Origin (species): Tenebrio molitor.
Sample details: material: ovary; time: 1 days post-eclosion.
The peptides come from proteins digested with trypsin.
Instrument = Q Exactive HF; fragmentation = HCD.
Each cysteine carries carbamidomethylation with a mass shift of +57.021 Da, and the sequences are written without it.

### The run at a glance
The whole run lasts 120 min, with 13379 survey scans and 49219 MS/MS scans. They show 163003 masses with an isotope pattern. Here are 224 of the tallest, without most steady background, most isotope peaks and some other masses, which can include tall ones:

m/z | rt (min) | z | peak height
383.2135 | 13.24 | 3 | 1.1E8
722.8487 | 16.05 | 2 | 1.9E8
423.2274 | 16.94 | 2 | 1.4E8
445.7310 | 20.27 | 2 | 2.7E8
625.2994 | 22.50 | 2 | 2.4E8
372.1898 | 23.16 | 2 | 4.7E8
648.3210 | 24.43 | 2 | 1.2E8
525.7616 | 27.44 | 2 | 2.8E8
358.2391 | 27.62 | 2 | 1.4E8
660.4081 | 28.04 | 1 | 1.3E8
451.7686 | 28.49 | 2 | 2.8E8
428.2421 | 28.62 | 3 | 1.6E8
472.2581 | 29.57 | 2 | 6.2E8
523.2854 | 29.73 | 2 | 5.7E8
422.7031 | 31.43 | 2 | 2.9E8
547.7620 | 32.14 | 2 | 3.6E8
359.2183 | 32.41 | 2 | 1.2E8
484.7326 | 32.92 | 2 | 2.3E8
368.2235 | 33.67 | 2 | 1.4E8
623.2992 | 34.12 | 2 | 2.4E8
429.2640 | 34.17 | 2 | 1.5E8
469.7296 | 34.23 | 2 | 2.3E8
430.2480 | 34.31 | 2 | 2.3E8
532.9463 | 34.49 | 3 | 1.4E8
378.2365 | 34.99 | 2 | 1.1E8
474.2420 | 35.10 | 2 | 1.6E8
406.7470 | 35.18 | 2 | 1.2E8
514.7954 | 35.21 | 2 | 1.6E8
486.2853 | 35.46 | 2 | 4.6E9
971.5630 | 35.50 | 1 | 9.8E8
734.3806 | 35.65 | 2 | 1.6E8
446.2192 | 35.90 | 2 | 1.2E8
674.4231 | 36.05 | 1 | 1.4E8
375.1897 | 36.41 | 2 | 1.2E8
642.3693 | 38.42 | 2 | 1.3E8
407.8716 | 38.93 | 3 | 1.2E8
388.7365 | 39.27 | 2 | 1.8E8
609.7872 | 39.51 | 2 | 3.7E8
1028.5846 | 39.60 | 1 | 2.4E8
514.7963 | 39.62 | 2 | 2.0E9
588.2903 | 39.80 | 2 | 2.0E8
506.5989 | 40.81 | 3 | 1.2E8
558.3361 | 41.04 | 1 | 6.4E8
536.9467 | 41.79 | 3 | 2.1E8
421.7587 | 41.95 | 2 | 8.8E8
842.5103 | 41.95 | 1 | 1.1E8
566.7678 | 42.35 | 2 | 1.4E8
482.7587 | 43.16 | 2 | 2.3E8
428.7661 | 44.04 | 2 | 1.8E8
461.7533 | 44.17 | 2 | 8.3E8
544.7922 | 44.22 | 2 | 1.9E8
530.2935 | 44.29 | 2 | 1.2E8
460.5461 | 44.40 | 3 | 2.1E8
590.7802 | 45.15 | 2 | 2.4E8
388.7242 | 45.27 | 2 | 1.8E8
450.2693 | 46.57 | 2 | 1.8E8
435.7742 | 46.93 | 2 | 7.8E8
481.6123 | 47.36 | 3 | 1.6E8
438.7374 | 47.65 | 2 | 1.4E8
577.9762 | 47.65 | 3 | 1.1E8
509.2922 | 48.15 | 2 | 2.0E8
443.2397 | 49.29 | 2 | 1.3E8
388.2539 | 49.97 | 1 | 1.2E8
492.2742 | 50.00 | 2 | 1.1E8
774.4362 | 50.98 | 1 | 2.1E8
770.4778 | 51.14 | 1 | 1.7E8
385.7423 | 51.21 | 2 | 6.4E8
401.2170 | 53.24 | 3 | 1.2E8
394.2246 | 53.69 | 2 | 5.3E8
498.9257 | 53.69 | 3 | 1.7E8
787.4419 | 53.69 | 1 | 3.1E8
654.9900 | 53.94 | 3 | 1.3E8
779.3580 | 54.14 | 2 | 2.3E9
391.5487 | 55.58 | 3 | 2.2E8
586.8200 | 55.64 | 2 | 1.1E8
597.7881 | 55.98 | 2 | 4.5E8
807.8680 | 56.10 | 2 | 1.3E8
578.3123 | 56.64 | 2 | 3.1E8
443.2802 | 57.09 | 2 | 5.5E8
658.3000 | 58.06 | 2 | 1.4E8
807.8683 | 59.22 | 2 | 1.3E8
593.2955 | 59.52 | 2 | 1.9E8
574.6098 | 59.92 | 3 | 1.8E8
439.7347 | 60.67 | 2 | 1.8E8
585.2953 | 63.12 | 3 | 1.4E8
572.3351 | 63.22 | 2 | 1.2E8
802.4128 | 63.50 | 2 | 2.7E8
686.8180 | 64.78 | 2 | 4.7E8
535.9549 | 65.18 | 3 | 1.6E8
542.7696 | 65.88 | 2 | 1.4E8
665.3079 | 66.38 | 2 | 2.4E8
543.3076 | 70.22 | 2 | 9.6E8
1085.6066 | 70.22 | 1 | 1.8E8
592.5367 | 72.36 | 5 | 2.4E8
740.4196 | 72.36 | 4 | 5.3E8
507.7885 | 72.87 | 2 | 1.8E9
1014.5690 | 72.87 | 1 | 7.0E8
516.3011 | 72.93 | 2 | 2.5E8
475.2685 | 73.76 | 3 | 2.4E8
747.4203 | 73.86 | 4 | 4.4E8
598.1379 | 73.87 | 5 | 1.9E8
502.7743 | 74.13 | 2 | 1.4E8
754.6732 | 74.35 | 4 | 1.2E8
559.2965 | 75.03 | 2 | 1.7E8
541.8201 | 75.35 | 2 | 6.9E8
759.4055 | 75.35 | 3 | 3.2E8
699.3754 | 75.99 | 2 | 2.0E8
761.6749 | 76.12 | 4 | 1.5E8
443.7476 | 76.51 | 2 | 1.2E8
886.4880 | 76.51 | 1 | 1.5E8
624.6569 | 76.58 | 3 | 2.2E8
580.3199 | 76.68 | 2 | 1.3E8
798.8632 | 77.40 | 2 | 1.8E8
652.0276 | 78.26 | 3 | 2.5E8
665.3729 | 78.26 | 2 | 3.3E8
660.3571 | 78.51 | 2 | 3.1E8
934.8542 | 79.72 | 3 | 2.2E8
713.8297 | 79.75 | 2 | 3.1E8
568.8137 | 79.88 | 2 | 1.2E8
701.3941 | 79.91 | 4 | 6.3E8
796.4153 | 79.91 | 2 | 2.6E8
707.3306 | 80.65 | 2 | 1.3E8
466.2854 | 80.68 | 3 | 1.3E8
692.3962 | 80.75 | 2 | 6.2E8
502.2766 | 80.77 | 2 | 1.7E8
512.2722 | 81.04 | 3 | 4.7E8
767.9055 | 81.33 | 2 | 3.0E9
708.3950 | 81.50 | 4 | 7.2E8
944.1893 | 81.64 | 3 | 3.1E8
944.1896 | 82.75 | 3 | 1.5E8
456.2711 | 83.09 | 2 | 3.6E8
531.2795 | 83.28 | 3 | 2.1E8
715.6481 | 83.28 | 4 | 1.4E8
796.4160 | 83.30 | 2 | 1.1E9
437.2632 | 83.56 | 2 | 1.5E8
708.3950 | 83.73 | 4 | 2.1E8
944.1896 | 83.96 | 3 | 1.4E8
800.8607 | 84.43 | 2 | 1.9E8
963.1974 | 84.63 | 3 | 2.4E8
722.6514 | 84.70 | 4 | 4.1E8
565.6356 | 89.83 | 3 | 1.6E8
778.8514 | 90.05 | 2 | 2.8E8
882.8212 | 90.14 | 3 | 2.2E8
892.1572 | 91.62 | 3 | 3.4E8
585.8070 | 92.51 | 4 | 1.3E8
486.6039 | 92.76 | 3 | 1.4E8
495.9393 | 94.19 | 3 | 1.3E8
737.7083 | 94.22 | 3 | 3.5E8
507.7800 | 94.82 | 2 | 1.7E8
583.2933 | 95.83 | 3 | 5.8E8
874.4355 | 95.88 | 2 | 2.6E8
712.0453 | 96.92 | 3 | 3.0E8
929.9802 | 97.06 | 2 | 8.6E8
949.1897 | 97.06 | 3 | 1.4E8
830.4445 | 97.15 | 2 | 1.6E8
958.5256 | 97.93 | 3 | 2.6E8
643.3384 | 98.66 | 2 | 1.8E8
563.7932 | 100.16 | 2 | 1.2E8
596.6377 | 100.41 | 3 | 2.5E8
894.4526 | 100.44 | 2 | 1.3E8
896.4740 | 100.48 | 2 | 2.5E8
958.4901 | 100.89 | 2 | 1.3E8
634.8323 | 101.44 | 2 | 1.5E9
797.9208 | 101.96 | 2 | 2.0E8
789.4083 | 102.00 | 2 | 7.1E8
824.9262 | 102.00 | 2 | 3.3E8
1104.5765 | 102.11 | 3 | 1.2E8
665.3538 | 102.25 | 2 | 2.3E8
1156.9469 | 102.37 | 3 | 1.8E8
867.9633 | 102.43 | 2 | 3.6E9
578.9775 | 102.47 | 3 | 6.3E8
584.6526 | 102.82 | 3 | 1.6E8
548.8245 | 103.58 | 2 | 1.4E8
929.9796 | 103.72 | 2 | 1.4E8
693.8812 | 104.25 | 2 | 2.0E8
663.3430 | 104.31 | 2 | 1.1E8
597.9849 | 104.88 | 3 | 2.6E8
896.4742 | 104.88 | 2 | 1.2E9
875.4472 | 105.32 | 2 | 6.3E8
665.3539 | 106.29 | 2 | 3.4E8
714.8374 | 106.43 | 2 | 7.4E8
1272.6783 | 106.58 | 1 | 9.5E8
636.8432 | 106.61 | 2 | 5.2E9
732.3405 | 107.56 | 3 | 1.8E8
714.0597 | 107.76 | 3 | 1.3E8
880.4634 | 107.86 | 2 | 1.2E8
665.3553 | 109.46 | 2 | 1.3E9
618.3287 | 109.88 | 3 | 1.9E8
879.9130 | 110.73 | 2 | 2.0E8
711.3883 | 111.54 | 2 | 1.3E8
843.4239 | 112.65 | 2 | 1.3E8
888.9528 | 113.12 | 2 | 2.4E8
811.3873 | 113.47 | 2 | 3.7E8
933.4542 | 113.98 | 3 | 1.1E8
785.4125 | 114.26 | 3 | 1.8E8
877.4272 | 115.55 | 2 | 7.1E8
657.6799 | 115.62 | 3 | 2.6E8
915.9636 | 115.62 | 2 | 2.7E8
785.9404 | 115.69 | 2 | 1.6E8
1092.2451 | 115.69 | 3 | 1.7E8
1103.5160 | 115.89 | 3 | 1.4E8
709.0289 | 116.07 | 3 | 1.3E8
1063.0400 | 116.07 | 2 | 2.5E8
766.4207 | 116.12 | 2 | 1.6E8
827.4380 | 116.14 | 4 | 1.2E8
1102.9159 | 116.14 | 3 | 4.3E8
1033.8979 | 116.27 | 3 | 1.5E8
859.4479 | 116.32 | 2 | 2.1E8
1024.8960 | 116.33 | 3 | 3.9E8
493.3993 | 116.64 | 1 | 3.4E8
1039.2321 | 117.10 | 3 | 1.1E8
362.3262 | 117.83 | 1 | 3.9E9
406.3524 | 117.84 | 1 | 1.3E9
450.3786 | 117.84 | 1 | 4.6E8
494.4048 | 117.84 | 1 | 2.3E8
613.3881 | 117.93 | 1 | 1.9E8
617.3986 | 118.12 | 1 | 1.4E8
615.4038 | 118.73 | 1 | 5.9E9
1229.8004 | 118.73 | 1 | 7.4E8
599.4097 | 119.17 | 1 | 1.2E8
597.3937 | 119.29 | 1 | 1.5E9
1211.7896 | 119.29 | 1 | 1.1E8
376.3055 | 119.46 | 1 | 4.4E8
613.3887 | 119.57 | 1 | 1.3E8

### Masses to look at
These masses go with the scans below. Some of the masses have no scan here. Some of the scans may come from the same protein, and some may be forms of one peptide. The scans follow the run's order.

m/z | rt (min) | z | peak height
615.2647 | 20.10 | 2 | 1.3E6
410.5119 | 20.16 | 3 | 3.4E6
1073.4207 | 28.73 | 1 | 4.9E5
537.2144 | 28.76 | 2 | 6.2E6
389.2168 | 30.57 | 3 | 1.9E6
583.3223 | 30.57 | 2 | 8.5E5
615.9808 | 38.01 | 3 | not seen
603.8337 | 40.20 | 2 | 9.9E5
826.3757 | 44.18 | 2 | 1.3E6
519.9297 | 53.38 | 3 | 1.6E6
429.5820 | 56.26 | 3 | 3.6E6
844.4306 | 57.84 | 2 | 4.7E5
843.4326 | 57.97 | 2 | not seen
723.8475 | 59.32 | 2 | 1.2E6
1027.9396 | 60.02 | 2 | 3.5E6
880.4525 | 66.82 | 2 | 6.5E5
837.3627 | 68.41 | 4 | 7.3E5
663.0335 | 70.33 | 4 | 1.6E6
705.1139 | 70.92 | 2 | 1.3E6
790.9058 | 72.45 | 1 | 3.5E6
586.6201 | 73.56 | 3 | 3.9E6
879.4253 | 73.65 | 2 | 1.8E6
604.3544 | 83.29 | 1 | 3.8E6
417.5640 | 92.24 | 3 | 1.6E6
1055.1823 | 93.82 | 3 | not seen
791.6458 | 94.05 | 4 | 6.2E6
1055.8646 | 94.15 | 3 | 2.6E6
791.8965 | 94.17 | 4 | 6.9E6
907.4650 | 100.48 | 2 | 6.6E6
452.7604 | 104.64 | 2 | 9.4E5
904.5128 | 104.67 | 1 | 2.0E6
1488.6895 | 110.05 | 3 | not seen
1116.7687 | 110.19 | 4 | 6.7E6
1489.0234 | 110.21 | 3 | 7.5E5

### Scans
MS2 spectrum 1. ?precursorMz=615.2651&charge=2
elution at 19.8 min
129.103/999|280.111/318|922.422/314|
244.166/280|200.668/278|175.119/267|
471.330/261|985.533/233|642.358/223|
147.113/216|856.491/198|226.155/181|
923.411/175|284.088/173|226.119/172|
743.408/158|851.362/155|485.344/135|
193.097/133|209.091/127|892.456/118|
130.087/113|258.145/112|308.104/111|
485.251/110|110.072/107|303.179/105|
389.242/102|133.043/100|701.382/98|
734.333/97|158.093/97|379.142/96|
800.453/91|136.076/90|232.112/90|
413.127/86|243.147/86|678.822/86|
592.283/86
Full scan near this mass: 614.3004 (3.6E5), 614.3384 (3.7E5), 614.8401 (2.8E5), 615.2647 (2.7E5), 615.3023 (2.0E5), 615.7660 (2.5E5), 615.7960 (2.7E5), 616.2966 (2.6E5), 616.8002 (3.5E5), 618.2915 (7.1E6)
Fragment ions: y1 (175.119) | y4 (592.283) | y7 (922.422) | b2 (308.104) | b3 (379.142) | y1-NH3 (158.093) | a1 (133.043) | a2 (280.111)
Shortlist: {"CFACVECKR": "probable, 95%"}
From: LIM zinc-binding domain-containing protein (GEV33_013771, A0A8J6L7Q2)

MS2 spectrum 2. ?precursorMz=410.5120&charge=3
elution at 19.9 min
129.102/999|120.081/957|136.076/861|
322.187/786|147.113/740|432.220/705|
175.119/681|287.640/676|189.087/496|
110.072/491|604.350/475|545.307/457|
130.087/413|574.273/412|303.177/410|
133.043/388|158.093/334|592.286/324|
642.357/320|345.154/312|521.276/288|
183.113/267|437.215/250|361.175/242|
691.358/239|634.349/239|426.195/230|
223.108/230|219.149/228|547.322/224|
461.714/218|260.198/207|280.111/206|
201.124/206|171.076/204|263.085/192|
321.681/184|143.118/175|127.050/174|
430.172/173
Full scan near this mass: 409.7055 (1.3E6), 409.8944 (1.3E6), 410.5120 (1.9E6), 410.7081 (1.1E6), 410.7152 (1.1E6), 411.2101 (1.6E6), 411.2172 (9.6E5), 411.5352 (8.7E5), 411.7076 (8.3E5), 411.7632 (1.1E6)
Fragment ions: y1 (175.119) | y4 (592.286) | y5 (691.358) | y6(2+) (426.195) | y7(2+) (461.714) | y1-NH3 (158.093) | y4-H2O (574.273) | y4-H2O(2+) (287.640) | a1 (133.043) | a2 (280.111) | Imm-F (120.081)
Shortlist: {"CFACVECKR": "confident, 99%"}
From: LIM zinc-binding domain-containing protein (GEV33_013771, A0A8J6L7Q2)

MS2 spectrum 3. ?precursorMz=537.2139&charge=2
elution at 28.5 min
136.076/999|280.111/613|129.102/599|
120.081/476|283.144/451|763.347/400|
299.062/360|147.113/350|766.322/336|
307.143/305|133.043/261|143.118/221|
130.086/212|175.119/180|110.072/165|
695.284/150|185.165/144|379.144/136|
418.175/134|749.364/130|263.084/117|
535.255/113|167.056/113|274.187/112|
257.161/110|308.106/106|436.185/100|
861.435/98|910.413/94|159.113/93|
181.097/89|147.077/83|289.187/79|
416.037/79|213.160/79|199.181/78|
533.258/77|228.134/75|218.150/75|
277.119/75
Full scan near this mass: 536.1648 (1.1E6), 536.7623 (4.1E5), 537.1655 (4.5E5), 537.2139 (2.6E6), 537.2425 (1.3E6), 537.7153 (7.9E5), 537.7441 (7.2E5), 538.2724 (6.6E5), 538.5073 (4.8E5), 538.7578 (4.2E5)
Compared with scan 1, the neutral mass is about 156.10 Da lighter. The peaks in common include scan 1's b2 and b3. Moved by the same mass: that scan's y4 to 436.185 (y3 here), y7 to 766.322 (y6 here).
Fragment ions: y1 (147.113) | y2 (307.143) | y3 (436.185) | y4 (535.255) | y5 (695.284) | y6 (766.322) | b2 (308.106) | b3 (379.144) | y1-H2O (129.102) | y1-NH3 (130.086) | y3-H2O (418.175) | a1 (133.043) | a2 (280.111) | Imm-F (120.081)
Shortlist: {"CFACVECK": "confident, 99%"}
From: LIM zinc-binding domain-containing protein (GEV33_013771, A0A8J6L7Q2)
Likely also present: YFTEEDAAK/2 at m/z 537.24, with y2 (218.150) | y3 (289.187) | y5 (533.258) | y7 (763.347) | y8 (910.413)

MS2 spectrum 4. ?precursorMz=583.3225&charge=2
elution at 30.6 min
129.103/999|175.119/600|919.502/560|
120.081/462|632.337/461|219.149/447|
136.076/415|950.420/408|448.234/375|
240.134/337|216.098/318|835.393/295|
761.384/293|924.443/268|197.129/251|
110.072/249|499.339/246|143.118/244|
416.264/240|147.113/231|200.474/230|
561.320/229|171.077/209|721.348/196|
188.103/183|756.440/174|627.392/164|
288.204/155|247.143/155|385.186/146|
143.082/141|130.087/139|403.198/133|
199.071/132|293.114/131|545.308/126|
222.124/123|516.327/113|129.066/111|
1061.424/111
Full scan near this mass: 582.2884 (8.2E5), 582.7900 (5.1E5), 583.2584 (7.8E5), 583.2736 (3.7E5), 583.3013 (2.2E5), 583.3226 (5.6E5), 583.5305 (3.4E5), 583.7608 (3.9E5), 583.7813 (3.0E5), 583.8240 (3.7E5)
Fragment ions: y1 (175.119) | y4 (499.339) | y5 (627.392) | y6 (756.440) | y7 (919.502) | b2 (247.143) | a2 (219.149) | Imm-F (120.081) | Imm-Y (136.076)
Shortlist: {"FVYEQPVKR": "probable, 90%"}
From: ABC transporter domain-containing protein (GEV33_010801, A0A8J6H522)

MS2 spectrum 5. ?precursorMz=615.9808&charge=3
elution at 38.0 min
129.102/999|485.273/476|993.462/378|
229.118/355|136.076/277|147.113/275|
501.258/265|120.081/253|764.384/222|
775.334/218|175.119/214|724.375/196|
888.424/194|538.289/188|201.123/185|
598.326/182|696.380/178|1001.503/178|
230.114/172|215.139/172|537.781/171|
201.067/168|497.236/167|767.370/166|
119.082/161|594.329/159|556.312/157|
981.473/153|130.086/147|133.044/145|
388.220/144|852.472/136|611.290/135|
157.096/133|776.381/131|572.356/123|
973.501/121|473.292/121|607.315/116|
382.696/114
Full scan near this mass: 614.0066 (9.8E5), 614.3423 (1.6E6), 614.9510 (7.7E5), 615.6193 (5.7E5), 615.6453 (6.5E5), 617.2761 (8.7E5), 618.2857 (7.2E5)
Fragment ions: y1 (175.119) | y7 (767.370) | y9 (993.462) | y9(2+) (497.236) | b5 (611.290) | b6 (724.375) | b7 (852.472) | b14-H2O(2+) (776.381) | a6 (696.380) | Imm-F (120.081)
Shortlist: {"RPQDNLKPEGEFTGTR isolated at M+1": "probable, 90%"}
From: ABC transporter domain-containing protein (GEV33_010801, A0A8J6H522)

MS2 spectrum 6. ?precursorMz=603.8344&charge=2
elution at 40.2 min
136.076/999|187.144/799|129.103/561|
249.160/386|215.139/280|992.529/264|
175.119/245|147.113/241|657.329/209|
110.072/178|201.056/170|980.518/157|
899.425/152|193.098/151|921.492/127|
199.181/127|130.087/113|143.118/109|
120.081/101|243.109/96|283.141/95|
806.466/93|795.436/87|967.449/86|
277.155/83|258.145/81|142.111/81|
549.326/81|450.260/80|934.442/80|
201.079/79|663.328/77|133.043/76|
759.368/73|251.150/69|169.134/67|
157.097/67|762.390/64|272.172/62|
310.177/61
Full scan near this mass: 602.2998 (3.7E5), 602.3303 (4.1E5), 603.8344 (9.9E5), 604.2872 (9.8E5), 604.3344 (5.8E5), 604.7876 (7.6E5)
Fragment ions: y1 (147.113) | y4 (450.260) | y5 (549.326) | y8 (806.466) | y9 (921.492) | y10 (992.529) | b2 (215.139) | y1-H2O (129.103) | y1-NH3 (130.087) | a2 (187.144) | GTV internal (258.145)
Shortlist: {"TLADGTVVTTTK": "probable, 95%"}
From: ABC transporter domain-containing protein (GEV33_010801, A0A8J6H522)

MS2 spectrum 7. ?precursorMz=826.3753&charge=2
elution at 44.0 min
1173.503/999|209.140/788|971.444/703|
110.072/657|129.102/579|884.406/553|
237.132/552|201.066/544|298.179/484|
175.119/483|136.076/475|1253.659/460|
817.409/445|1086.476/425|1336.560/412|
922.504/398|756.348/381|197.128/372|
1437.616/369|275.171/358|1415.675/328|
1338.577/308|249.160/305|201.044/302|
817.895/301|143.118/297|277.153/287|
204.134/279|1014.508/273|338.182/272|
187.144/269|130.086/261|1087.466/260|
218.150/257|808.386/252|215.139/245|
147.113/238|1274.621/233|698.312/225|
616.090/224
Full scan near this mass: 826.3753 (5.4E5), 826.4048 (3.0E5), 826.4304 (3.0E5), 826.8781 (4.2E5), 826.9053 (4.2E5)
Fragment ions: y1 (175.119) | y2 (338.182) | y6 (756.348) | y8 (884.406) | y9 (971.444) | y10 (1086.476) | y11 (1173.503) | y12 (1336.560) | y13 (1437.616) | b2 (215.139) | b2-H2O (197.128) | b3-H2O (298.179) | a2 (187.144) | Imm-Y (136.076)
Shortlist: {"ITTYSDSGATSTEYR": "confident, 99%"}
From: ABC transporter domain-containing protein (GEV33_010801, A0A8J6H522)

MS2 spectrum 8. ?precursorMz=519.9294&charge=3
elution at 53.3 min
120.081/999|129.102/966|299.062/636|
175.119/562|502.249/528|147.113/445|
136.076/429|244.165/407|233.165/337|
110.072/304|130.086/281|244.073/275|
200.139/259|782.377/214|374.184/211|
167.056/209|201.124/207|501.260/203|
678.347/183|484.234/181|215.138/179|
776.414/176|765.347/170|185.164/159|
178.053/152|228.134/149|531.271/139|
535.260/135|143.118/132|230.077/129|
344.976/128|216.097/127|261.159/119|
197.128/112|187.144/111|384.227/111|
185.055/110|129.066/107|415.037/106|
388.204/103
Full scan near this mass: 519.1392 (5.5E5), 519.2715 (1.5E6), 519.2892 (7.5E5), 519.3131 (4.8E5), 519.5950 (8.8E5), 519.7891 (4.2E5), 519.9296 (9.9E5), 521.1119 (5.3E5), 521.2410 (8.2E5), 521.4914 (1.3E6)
Fragment ions: y1 (147.113) | y2 (244.165) | y5 (531.271) | y6 (678.347) | y7(2+) (388.204) | b2 (230.077) | b7 (782.377) | y1-H2O (129.102) | y1-NH3 (130.086) | y4-H2O (384.227) | b7-NH3 (765.347) | Imm-F (120.081)
Shortlist: {"DNLRPEGPFEGTPK isolated at M+1": "probable, 90%"}
From: ABC transporter domain-containing protein (GEV33_010801, A0A8J6H522)

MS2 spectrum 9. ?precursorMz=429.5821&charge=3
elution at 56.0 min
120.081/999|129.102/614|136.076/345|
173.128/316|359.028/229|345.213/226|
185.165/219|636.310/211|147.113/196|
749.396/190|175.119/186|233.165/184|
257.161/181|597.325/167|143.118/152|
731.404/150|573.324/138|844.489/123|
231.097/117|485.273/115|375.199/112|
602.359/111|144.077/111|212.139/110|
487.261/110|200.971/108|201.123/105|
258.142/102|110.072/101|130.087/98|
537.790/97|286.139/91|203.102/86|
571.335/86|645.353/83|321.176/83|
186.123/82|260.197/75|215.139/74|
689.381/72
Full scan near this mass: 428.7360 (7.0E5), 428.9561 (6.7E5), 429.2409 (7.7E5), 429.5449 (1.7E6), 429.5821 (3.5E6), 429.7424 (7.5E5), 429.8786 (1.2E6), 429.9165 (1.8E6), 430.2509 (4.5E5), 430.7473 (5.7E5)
Fragment ions: y1 (175.119) | y5 (602.359) | y6 (731.404) | y7 (844.489) | y8(2+) (487.261) | y9(2+) (537.790) | a2 (185.165)
Shortlist: {"LVTEIEELKGR": "probable, 90%", "KGDLAISDVIQK": "unlikely, 5%"}
From: Ig-like domain-containing protein (GEV33_004573, A0A8J6HQ07)

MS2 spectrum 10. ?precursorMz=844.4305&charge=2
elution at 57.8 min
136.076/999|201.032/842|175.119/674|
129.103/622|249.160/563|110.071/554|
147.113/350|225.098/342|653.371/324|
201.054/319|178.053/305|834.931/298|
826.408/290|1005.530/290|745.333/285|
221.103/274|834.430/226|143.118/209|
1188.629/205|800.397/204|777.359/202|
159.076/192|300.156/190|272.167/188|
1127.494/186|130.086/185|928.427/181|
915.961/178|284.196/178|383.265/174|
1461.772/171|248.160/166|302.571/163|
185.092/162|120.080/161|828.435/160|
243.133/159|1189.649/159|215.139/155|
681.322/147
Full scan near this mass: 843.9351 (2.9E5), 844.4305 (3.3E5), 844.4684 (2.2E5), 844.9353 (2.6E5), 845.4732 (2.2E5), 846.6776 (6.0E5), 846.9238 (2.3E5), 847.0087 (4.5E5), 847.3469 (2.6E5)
Fragment ions: y1 (175.119) | y9 (1005.530) | y11 (1189.649) | y14 (1461.772) | b2 (225.098) | b7 (681.322) | p-H2O(2+) (834.430) | Imm-H (110.071) | p-H2O(2+) M+1 (834.931)
Shortlist: {"HSSNAAISQISSTLNR isolated at M+2": "possible, 45%"}
From: ABC transporter domain-containing protein (GEV33_010801, A0A8J6H522), if the peptide is right

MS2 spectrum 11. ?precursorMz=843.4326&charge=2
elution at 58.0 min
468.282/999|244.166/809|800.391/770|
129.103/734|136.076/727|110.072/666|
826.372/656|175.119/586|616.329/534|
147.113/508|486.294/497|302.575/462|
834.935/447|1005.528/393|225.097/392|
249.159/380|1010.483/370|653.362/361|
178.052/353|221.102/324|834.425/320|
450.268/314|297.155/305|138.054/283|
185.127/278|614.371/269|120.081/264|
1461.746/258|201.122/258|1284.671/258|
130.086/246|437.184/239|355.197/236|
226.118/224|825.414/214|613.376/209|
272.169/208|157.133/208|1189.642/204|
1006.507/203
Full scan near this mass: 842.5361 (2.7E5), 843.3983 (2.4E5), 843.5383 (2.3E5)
Fragment ions: y1 (175.119) | y9 (1005.528) | y11 (1189.642) | y14 (1461.746) | b2 (225.097) | p-H2O(2+) (834.425) | p-NH3(2+) (834.935) | Imm-H (110.072)
Shortlist: {"HSSNAAISQISSTLNR": "probable, 90%"}
From: ABC transporter domain-containing protein (GEV33_010801, A0A8J6H522)

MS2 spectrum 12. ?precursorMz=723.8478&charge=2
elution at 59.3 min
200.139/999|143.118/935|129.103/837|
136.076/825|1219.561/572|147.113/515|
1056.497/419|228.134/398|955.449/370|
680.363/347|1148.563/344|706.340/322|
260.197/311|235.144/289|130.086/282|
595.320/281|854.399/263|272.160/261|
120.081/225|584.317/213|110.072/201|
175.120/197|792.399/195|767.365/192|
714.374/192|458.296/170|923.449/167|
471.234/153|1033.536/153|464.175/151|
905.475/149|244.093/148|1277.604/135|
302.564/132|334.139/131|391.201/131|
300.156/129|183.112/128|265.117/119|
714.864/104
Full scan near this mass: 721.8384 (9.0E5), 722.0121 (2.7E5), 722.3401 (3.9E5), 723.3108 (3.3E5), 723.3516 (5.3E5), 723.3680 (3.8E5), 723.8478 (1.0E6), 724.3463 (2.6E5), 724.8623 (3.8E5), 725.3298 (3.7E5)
Fragment ions: y1 (175.120) | y5 (595.320) | y7 (767.365) | y8 (854.399) | y9 (955.449) | y10 (1056.497) | y11 (1219.561) | b2 (228.134) | b3 (391.201) | a2 (200.139) | YT internal (265.117) | Imm-F (120.081) | Imm-Y (136.076)
Shortlist: {"NIYTTSGDTAFTR": "confident, 99%"}
From: ABC transporter domain-containing protein (GEV33_010801, A0A8J6H522)

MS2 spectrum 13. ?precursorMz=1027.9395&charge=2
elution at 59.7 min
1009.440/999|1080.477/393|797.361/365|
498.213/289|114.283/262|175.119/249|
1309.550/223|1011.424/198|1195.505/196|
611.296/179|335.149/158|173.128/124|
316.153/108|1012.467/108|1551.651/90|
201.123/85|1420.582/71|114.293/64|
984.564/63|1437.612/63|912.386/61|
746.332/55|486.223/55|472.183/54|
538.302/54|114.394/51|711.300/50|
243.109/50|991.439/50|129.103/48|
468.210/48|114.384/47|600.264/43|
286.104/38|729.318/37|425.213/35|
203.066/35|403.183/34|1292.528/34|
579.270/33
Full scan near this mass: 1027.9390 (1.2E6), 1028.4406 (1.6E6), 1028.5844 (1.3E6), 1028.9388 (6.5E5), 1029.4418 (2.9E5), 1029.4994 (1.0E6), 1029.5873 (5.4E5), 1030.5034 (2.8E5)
Fragment ions: y1 (175.119) | y2 (335.149) | y3 (498.213) | y4 (611.296) | y6 (797.361) | y7 (912.386) | y8 (1009.440) | y9 (1080.477) | y10 (1195.505) | y11 (1309.550) | y12 (1437.612) | y13 (1551.651) | b2 (201.123) | b3 (316.153) | b4 (403.183) | b7 (746.332) | y8-H2O (991.439) | y11-NH3 (1292.528) | y12-NH3 (1420.582) | b5-H2O (486.223) | b6-H2O (600.264) | a2 (173.128) | DS internal (203.066) | NQ internal (243.109)
Shortlist: {"SLDSTNQNDAPDGEIYCR": "confident, 99%"}
From: LIM zinc-binding domain-containing protein (GEV33_013771, A0A8J6L7Q2)

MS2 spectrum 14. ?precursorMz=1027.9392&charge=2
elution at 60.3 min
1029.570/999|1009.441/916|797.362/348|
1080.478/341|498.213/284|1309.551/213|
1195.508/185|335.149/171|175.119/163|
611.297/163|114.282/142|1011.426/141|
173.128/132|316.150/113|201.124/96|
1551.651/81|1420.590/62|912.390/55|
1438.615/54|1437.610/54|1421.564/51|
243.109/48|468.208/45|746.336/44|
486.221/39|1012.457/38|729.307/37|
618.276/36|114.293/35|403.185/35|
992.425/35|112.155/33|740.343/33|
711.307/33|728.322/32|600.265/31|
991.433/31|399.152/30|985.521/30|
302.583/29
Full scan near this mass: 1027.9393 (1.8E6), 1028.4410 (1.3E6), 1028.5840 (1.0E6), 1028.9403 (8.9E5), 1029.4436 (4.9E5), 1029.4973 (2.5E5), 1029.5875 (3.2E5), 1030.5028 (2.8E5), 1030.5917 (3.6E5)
The same precursor as scan 13. The peaks in common include that scan's y6, y7, y8, y9, y10, y11, y12 and y13.
Fragment ions: y1 (175.119) | y2 (335.149) | y3 (498.213) | y4 (611.297) | y5 (740.343) | y6 (797.362) | y7 (912.390) | y8 (1009.441) | y9 (1080.478) | y10 (1195.508) | y11 (1309.551) | y12 (1437.610) | y13 (1551.651) | b2 (201.124) | b3 (316.150) | b4 (403.185) | b6 (618.276) | b7 (746.336) | y8-H2O (991.433) | y12-NH3 (1420.590) | b5-H2O (486.221) | b6-H2O (600.265) | b7-H2O (728.322) | b7-NH3 (729.307) | a2 (173.128) | NQ internal (243.109) | DAPD internal (399.152) | y12 M+1 (1438.615)
Shortlist: {"SLDSTNQNDAPDGEIYCR": "confident, 99%"}
From: LIM zinc-binding domain-containing protein (GEV33_013771, A0A8J6L7Q2)

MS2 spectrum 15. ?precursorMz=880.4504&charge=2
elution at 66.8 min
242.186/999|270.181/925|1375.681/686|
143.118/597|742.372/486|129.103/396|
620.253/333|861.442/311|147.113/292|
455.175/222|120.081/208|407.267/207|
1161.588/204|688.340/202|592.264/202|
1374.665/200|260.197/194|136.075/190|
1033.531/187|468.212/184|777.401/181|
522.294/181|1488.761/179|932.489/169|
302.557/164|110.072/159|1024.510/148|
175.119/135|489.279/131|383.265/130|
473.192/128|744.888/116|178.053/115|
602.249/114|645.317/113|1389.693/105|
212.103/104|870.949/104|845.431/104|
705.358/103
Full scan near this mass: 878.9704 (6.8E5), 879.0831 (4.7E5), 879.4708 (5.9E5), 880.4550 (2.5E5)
Fragment ions: y1 (175.119) | y9 (932.489) | y10 (1033.531) | y11 (1161.588) | y13 (1389.693) | b4-NH3 (468.212) | p-H2O(2+) (870.949)
Shortlist: {"QLQDIQTSAVNSGEIR isolated at M+1": "probable, 85%"}
From: ABC transporter domain-containing protein (GEV33_010801, A0A8J6H522)

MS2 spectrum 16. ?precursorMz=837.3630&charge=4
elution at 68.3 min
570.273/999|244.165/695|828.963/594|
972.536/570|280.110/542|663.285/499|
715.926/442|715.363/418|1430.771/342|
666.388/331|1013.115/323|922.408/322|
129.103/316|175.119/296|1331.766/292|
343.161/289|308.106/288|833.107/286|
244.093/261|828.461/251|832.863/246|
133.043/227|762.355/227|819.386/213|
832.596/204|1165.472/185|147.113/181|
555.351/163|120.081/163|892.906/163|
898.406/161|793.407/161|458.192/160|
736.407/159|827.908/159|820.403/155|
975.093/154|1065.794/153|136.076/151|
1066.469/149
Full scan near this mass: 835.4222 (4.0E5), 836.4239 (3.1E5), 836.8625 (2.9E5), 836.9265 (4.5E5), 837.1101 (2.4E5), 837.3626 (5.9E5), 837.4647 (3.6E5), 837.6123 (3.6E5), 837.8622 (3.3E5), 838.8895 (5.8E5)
Fragment ions: y1 (175.119) | y9(2+) (570.273) | y15(2+) (892.906) | y24(3+) (975.093) | y25(3+) (1013.115) | b2 (308.106) | a1 (133.043) | a2 (280.110) | p-NH3(4+) (832.596) | Imm-F (120.081)
Shortlist: {"CFNCAECHRPLDSVLACDGPDREIHCR isolated at M+2": "possible, 60%"}
From: LIM zinc-binding domain-containing protein (GEV33_013771, A0A8J6L7Q2), if the peptide is right

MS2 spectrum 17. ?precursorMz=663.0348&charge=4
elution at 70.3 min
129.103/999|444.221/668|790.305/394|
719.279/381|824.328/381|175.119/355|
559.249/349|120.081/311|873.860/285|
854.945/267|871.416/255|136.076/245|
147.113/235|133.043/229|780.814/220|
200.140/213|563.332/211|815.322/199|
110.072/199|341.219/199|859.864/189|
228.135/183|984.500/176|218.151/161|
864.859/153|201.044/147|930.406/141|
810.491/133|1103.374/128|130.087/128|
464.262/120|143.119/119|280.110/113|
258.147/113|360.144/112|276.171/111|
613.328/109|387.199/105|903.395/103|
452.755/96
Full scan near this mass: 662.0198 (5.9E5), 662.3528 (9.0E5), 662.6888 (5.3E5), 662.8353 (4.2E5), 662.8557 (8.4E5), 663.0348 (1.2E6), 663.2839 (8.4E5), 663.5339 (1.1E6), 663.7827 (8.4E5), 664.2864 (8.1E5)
Fragment ions: y1 (175.119) | y3 (387.199) | y4 (444.221) | y5 (559.249) | y6 (719.279) | y6(2+) (360.144) | y8 (903.395) | b12(2+) (780.814) | b13(2+) (824.328) | b14(2+) (873.860) | b15(2+) (930.406) | b13-H2O(2+) (815.322) | b14-H2O(2+) (864.859) | a1 (133.043) | a2 (280.110) | Imm-H (110.072) | Imm-F (120.081)
Shortlist: {"CFNCAECHRPLDSVLACDGPDR": "probable, 90%"}
From: LIM zinc-binding domain-containing protein (GEV33_013771, A0A8J6L7Q2)

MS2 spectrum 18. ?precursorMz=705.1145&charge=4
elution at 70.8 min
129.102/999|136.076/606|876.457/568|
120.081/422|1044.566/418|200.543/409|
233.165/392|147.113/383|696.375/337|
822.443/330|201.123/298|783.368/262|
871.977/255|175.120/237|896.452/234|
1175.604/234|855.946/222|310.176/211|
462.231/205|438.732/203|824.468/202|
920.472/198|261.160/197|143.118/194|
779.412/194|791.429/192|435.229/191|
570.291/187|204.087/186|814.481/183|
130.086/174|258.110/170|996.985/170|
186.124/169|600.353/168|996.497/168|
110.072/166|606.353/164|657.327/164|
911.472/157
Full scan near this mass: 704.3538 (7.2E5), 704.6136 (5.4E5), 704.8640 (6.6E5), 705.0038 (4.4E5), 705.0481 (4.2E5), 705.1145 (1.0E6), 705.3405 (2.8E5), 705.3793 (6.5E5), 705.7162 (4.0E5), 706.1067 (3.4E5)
Fragment ions: y1 (175.120) | y4 (462.231) | y7 (779.412) | y8 (876.457) | y8(2+) (438.732) | y11 (1175.604) | y15(3+) (570.291) | y18(2+) (996.497) | y24(3+) (896.452) | b6 (696.375) | b7 (824.468) | b16-NH3(2+) (911.472) | Imm-F (120.081)
Shortlist: {"KPQDNLKPEGEFEKPTTPGFITGER isolated at M+2": "probable, 90%"}
From: ABC transporter domain-containing protein (GEV33_010801, A0A8J6H522)

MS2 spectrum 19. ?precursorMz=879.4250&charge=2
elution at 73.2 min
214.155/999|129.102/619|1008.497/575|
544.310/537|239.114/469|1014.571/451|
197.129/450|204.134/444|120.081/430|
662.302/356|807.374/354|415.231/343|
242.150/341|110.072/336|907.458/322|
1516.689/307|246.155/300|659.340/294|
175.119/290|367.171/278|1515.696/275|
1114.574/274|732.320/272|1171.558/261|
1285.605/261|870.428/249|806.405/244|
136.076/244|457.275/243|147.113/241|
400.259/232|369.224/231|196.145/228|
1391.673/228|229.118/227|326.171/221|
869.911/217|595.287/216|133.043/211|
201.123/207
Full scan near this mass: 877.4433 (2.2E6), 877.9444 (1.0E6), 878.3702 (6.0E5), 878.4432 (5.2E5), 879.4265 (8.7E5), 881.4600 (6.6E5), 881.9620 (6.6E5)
Fragment ions: y1 (147.113) | y2 (204.134) | y4 (400.259) | y5 (457.275) | y6 (544.310) | y7 (659.340) | y8 (806.405) | y9 (907.458) | y10 (1008.497) | y11 (1171.558) | y12 (1285.605) | y14 (1515.696) | b2 (242.150) | y1-H2O (129.102) | b3-NH3 (326.171) | b6-NH3 (732.320) | a2 (214.155) | p-H2O(2+) (869.911) | PV internal (197.129) | Imm-F (120.081) | Imm-Y (136.076) | y14 M+1 (1516.689)
Shortlist: {"QITENYTTFDSGPVGK isolated at M+1": "confident, 99%"}
From: ABC transporter domain-containing protein (GEV33_010801, A0A8J6H522)

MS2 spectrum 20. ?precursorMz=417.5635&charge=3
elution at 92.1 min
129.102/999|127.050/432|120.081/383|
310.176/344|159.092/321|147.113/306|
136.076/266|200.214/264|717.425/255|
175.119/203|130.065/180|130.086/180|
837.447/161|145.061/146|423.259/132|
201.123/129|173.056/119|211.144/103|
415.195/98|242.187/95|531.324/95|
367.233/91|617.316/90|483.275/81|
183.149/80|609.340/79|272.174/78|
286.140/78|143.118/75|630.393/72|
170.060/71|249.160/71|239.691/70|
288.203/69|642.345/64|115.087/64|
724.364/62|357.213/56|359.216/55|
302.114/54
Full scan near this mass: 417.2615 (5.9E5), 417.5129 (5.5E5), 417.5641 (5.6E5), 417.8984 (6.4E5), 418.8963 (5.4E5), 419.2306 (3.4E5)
Fragment ions: y1 (147.113) | y2 (310.176) | y3 (423.259) | y4 (609.340) | y5 (724.364) | y6 (837.447) | y7(2+) (483.275) | b2 (173.056) | b3 (286.140) | b6 (642.345) | y1-H2O (129.102) | y1-NH3 (130.086) | a2 (145.061) | DLK internal (357.213) | LDW internal (415.195) | Imm-Y (136.076) | Imm-W (159.092)
Shortlist: {"GDLKLDWLYK": "confident, 99%"}
From: Ig-like domain-containing protein (GEV33_004573, A0A8J6HQ07)

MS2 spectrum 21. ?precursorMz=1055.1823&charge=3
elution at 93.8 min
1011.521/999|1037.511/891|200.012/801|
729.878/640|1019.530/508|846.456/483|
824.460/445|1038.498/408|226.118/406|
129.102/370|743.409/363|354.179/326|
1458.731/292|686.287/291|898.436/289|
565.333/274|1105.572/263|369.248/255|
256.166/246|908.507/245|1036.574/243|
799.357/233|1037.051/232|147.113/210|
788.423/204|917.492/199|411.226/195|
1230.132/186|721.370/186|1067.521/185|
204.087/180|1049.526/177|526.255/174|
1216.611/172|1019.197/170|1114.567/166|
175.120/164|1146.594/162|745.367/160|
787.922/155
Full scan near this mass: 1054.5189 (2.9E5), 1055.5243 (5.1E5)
Fragment ions: y1 (147.113) | y8 (908.507) | y15(2+) (787.922) | y24(2+) (1230.132) | b11 (1114.567) | y1-H2O (129.102) | y15(2+) M+1 (788.423)
Shortlist: {"GFGFGHTPTLVCADGAPAAIQADIRPNSGHK isolated at M+1": "possible, 45%", "GFGFGHTPTLVCADGAPAAIQ[Deamidated]ADIRPNSGHK": "unlikely, 10%"}
From: LIM zinc-binding domain-containing protein (GEV33_013771, A0A8J6L7Q2), if the peptide is right

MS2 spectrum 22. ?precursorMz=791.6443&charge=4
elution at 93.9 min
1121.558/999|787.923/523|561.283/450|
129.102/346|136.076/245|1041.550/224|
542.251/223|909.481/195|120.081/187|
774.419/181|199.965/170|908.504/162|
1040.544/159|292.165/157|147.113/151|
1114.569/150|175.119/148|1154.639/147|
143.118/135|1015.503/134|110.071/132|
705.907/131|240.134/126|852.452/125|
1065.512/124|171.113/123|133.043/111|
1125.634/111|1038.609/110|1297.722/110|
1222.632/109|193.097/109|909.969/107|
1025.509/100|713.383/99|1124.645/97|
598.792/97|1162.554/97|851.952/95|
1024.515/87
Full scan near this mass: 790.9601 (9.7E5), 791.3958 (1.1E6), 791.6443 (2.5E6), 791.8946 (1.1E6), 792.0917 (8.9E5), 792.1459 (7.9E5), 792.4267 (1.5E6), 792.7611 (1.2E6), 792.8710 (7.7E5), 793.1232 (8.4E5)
Fragment ions: y1 (147.113) | y8 (908.504) | y11 (1222.632) | y15(2+) (787.923) | y17(2+) (851.952) | y18(2+) (909.481) | b10 (1015.503) | b11 (1114.569) | y1-H2O (129.102) | y21-H2O(2+) (1065.512) | APA internal (240.134) | Imm-H (110.071) | Imm-F (120.081) | Imm-C(cam) (133.043) | y17(2+) M+1 (852.452)
Shortlist: {"GFGFGHTPTLVCADGAPAAIQADIRPNSGHK isolated at M+1": "probable, 90%"}
From: LIM zinc-binding domain-containing protein (GEV33_013771, A0A8J6L7Q2)

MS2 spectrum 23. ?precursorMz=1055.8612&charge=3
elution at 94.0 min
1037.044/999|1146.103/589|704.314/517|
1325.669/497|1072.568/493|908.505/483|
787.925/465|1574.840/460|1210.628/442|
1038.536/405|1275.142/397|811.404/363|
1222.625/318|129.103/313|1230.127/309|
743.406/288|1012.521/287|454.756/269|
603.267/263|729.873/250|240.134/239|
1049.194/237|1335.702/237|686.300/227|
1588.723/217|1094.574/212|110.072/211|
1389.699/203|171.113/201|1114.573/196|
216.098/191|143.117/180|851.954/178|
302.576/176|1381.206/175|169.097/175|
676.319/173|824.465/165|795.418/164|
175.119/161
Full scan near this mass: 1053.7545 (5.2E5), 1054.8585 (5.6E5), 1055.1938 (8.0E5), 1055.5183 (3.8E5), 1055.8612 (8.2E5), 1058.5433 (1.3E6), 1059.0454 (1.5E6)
Fragment ions: y7 (795.418) | y8 (908.505) | y8(2+) (454.756) | y10 (1094.574) | y11 (1222.625) | y12 (1335.702) | y15 (1574.840) | y15(2+) (787.925) | y17(2+) (851.954) | y24(2+) (1230.127) | b6 (603.267) | b7 (704.314) | b11 (1114.573) | b16 (1588.723) | y1-H2O (129.103) | b7-H2O (686.300) | a7 (676.319) | p-NH3(3+) (1049.194) | AP internal (169.097) | APA internal (240.134) | Imm-H (110.072)
Shortlist: {"GFGFGHTPTLVCADGAPAAIQADIRPNSGHK isolated at M+3": "probable, 90%"}
From: LIM zinc-binding domain-containing protein (GEV33_013771, A0A8J6L7Q2)

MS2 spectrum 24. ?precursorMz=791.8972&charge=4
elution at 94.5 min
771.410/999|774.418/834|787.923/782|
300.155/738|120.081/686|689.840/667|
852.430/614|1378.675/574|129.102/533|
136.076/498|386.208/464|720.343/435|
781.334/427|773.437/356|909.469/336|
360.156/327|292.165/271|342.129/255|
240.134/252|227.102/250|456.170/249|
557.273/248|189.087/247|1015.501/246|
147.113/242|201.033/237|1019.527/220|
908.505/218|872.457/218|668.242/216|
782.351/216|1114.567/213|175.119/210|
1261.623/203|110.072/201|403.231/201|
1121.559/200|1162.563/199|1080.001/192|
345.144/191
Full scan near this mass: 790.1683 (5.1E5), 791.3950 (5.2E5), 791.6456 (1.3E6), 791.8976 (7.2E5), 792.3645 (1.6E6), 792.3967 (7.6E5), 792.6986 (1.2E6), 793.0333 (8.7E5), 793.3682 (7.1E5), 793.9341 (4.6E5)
Fragment ions: y1 (147.113) | y8 (908.505) | y15(2+) (787.923) | y18(2+) (909.469) | b10 (1015.501) | b11 (1114.567) | y1-H2O (129.102) | Imm-H (110.072) | Imm-F (120.081)
Shortlist: {"GFGFGHTPTLVCADGAPAAIQADIRPNSGHK isolated at M+2": "possible, 60%"}
From: LIM zinc-binding domain-containing protein (GEV33_013771, A0A8J6L7Q2), if the peptide is right

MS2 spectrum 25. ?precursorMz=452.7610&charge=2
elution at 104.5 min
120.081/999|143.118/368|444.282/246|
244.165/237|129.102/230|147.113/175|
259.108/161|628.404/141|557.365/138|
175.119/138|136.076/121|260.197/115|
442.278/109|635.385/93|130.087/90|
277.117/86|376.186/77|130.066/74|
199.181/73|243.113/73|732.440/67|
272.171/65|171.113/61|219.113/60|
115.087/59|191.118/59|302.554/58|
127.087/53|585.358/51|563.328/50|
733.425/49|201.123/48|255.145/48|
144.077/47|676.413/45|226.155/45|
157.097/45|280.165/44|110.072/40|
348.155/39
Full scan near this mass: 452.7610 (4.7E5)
Fragment ions: y1 (147.113) | y2 (244.165) | y4 (444.282) | y5 (557.365) | y6 (628.404) | b2 (277.117) | b3 (348.155) | y1-H2O (129.102) | y1-NH3 (130.087) | y2-H2O (226.155) | b2-H2O (259.108) | FA-CO internal (191.118) | LS internal (201.123) | FA internal (219.113) | Imm-F (120.081)
Shortlist: {"EFALSLPK": "confident, 99%"}
From: Uncharacterized protein (GEV33_011568, A0A8J6HAR1)

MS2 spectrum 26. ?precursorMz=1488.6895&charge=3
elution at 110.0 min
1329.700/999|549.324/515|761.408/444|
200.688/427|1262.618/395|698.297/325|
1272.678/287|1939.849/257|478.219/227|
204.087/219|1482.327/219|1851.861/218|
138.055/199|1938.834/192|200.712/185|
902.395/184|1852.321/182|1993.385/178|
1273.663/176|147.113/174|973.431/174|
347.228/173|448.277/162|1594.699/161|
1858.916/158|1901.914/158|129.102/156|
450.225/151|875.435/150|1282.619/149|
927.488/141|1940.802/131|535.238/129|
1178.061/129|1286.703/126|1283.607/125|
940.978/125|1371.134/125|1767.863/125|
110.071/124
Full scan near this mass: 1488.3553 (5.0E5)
Fragment ions: y1 (147.113) | y3 (347.228) | y4 (448.277) | y5 (549.324) | y7 (761.408) | y11 (1282.619) | y15 (1767.863) | y16(2+) (940.978) | y22(2+) (1262.618) | b4 (478.219) | b5 (535.238) | b6 (698.297) | b8 (902.395) | b9 (973.431) | b15 (1594.699) | b18 (1938.834) | y1-H2O (129.102) | a4 (450.225) | Imm-H (110.071) | b18 M+1 (1939.849)
Shortlist: {"WGPHGYGFACGSGFLQTDGLTENEISQNRPFYNPDTTSIK isolated at M+2": "probable, 85%"}
From: LIM zinc-binding domain-containing protein (GEV33_013771, A0A8J6L7Q2)

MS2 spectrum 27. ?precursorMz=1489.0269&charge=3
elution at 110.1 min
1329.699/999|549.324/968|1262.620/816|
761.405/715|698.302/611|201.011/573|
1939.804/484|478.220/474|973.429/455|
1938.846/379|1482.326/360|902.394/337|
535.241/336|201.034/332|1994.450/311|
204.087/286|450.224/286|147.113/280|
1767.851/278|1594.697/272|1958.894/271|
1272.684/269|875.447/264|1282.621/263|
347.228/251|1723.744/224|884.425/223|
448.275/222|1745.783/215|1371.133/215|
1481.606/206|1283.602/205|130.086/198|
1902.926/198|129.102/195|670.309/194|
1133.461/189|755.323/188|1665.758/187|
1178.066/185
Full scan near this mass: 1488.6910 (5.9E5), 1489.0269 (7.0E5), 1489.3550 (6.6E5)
Fragment ions: y1 (147.113) | y3 (347.228) | y4 (448.275) | y5 (549.324) | y7 (761.405) | y8 (875.447) | y11 (1282.621) | y15 (1767.851) | y15(2+) (884.425) | y22(2+) (1262.620) | b4 (478.220) | b5 (535.241) | b6 (698.302) | b7 (755.323) | b8 (902.394) | b9 (973.429) | b10 (1133.461) | b14 (1481.606) | b15 (1594.697) | y1-H2O (129.102) | y1-NH3 (130.086) | a4 (450.224) | a6 (670.309)
Shortlist: {"WGPHGYGFACGSGFLQTDGLTENEISQNRPFYNPDTTSIK isolated at M+3": "probable, 85%"}
From: LIM zinc-binding domain-containing protein (GEV33_013771, A0A8J6L7Q2)

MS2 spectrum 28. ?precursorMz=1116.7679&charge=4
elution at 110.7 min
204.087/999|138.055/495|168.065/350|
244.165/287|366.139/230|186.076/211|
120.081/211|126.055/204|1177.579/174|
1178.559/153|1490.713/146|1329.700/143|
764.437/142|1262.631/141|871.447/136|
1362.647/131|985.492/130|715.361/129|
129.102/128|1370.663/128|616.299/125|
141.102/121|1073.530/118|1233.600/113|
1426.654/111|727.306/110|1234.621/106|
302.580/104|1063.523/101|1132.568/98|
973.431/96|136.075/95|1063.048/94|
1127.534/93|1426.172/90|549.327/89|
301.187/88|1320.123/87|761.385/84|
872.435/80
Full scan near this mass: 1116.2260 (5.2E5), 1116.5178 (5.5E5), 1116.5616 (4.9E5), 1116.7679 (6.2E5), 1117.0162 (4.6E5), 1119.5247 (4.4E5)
Fragment ions: y5 (549.327) | y20(2+) (1177.579) | y22(2+) (1262.631) | y23(2+) (1320.123) | y24(2+) (1370.663) | b9 (973.431) | y1-H2O (129.102) | y25-NH3(2+) (1426.172) | Imm-F (120.081) | Imm-Y (136.075)
Shortlist: {"WGPHGYGFACGSGFLQTDGLTENEISQNRPFYNPDTTSIK isolated at M+2": "possible, 60%"}
From: LIM zinc-binding domain-containing protein (GEV33_013771, A0A8J6L7Q2), if the peptide is right

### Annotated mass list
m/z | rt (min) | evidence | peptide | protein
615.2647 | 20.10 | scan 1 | CFACVECKR | LIM zinc-binding domain-containing protein (A0A8J6L7Q2)
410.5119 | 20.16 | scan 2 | CFACVECKR | LIM zinc-binding domain-containing protein (A0A8J6L7Q2)
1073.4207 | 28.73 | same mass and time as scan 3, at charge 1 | CFACVECK | LIM zinc-binding domain-containing protein (A0A8J6L7Q2)
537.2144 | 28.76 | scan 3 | CFACVECK | LIM zinc-binding domain-containing protein (A0A8J6L7Q2)
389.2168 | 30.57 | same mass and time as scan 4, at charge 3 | FVYEQPVKR | ABC transporter domain-containing protein (A0A8J6H522)
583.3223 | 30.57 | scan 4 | FVYEQPVKR | ABC transporter domain-containing protein (A0A8J6H522)
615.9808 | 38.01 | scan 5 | RPQDNLKPEGEFTGTR isolated at M+1 | ABC transporter domain-containing protein (A0A8J6H522)
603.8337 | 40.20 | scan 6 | TLADGTVVTTTK | ABC transporter domain-containing protein (A0A8J6H522)
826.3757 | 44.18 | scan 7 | ITTYSDSGATSTEYR | ABC transporter domain-containing protein (A0A8J6H522)
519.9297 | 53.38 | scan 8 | DNLRPEGPFEGTPK isolated at M+1 | ABC transporter domain-containing protein (A0A8J6H522)
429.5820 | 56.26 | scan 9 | LVTEIEELKGR | Ig-like domain-containing protein (A0A8J6HQ07)
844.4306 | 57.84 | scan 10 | HSSNAAISQISSTLNR isolated at M+2 (only a guess) | ABC transporter domain-containing protein (A0A8J6H522), if the peptide is right
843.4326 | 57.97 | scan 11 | HSSNAAISQISSTLNR | ABC transporter domain-containing protein (A0A8J6H522)
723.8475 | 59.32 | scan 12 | NIYTTSGDTAFTR | ABC transporter domain-containing protein (A0A8J6H522)
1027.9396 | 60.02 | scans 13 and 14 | SLDSTNQNDAPDGEIYCR | LIM zinc-binding domain-containing protein (A0A8J6L7Q2)
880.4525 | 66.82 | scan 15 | QLQDIQTSAVNSGEIR isolated at M+1 | ABC transporter domain-containing protein (A0A8J6H522)
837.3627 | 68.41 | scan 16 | CFNCAECHRPLDSVLACDGPDREIHCR isolated at M+2 (uncertain) | LIM zinc-binding domain-containing protein (A0A8J6L7Q2), if the peptide is right
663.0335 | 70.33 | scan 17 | CFNCAECHRPLDSVLACDGPDR | LIM zinc-binding domain-containing protein (A0A8J6L7Q2)
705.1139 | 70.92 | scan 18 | KPQDNLKPEGEFEKPTTPGFITGER isolated at M+2 | ABC transporter domain-containing protein (A0A8J6H522)
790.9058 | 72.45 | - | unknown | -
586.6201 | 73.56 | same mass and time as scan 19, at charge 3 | QITENYTTFDSGPVGK isolated at M+1 | ABC transporter domain-containing protein (A0A8J6H522)
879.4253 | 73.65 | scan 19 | QITENYTTFDSGPVGK isolated at M+1 | ABC transporter domain-containing protein (A0A8J6H522)
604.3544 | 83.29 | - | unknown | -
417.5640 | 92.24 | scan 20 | GDLKLDWLYK | Ig-like domain-containing protein (A0A8J6HQ07)
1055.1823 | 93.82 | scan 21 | GFGFGHTPTLVCADGAPAAIQADIRPNSGHK isolated at M+1 (only a guess) | LIM zinc-binding domain-containing protein (A0A8J6L7Q2), if the peptide is right
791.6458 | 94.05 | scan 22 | GFGFGHTPTLVCADGAPAAIQADIRPNSGHK isolated at M+1 | LIM zinc-binding domain-containing protein (A0A8J6L7Q2)
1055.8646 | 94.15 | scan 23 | GFGFGHTPTLVCADGAPAAIQADIRPNSGHK isolated at M+3 | LIM zinc-binding domain-containing protein (A0A8J6L7Q2)
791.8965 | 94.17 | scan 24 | GFGFGHTPTLVCADGAPAAIQADIRPNSGHK isolated at M+2 (uncertain) | LIM zinc-binding domain-containing protein (A0A8J6L7Q2), if the peptide is right
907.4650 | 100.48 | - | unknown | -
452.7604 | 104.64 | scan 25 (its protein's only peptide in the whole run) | EFALSLPK | Uncharacterized protein (A0A8J6HAR1) (rests on one peptide)
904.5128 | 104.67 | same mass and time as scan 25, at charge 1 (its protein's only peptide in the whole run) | EFALSLPK | Uncharacterized protein (A0A8J6HAR1) (rests on one peptide)
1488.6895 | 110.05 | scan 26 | WGPHGYGFACGSGFLQTDGLTENEISQNRPFYNPDTTSIK isolated at M+2 | LIM zinc-binding domain-containing protein (A0A8J6L7Q2)
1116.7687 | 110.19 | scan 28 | WGPHGYGFACGSGFLQTDGLTENEISQNRPFYNPDTTSIK isolated at M+2 (uncertain) | LIM zinc-binding domain-containing protein (A0A8J6L7Q2), if the peptide is right
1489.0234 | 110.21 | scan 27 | WGPHGYGFACGSGFLQTDGLTENEISQNRPFYNPDTTSIK isolated at M+3 | LIM zinc-binding domain-containing protein (A0A8J6L7Q2)

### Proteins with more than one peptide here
- Scans 1, 2, 3, 13, 14, 17, 22, 23, 26 and 27: 6 peptides of LIM zinc-binding domain-containing protein (GEV33_013771, A0A8J6L7Q2). These scans cover residues 335-374, 405-426, 442-472 and 503-529 of its 553 residues. Scans 16, 21, 24 and 28 may belong here too.
- Scans 4, 5, 6, 7, 8, 11, 12, 15, 18 and 19: 10 peptides of ABC transporter domain-containing protein (GEV33_010801, A0A8J6H522). These scans cover residues 1019-1033, 1044-1059, 1096-1104, 1350-1362, 1810-1825, 2325-2340, 2504-2517, 4144-4168, 4511-4522 and 4541-4556 of its 4862 residues. Scan 10 may belong here too.
- Scans 9 and 20: 2 peptides of Ig-like domain-containing protein (GEV33_004573, A0A8J6HQ07). These scans cover residues 364-374 and 450-459 of its 592 residues.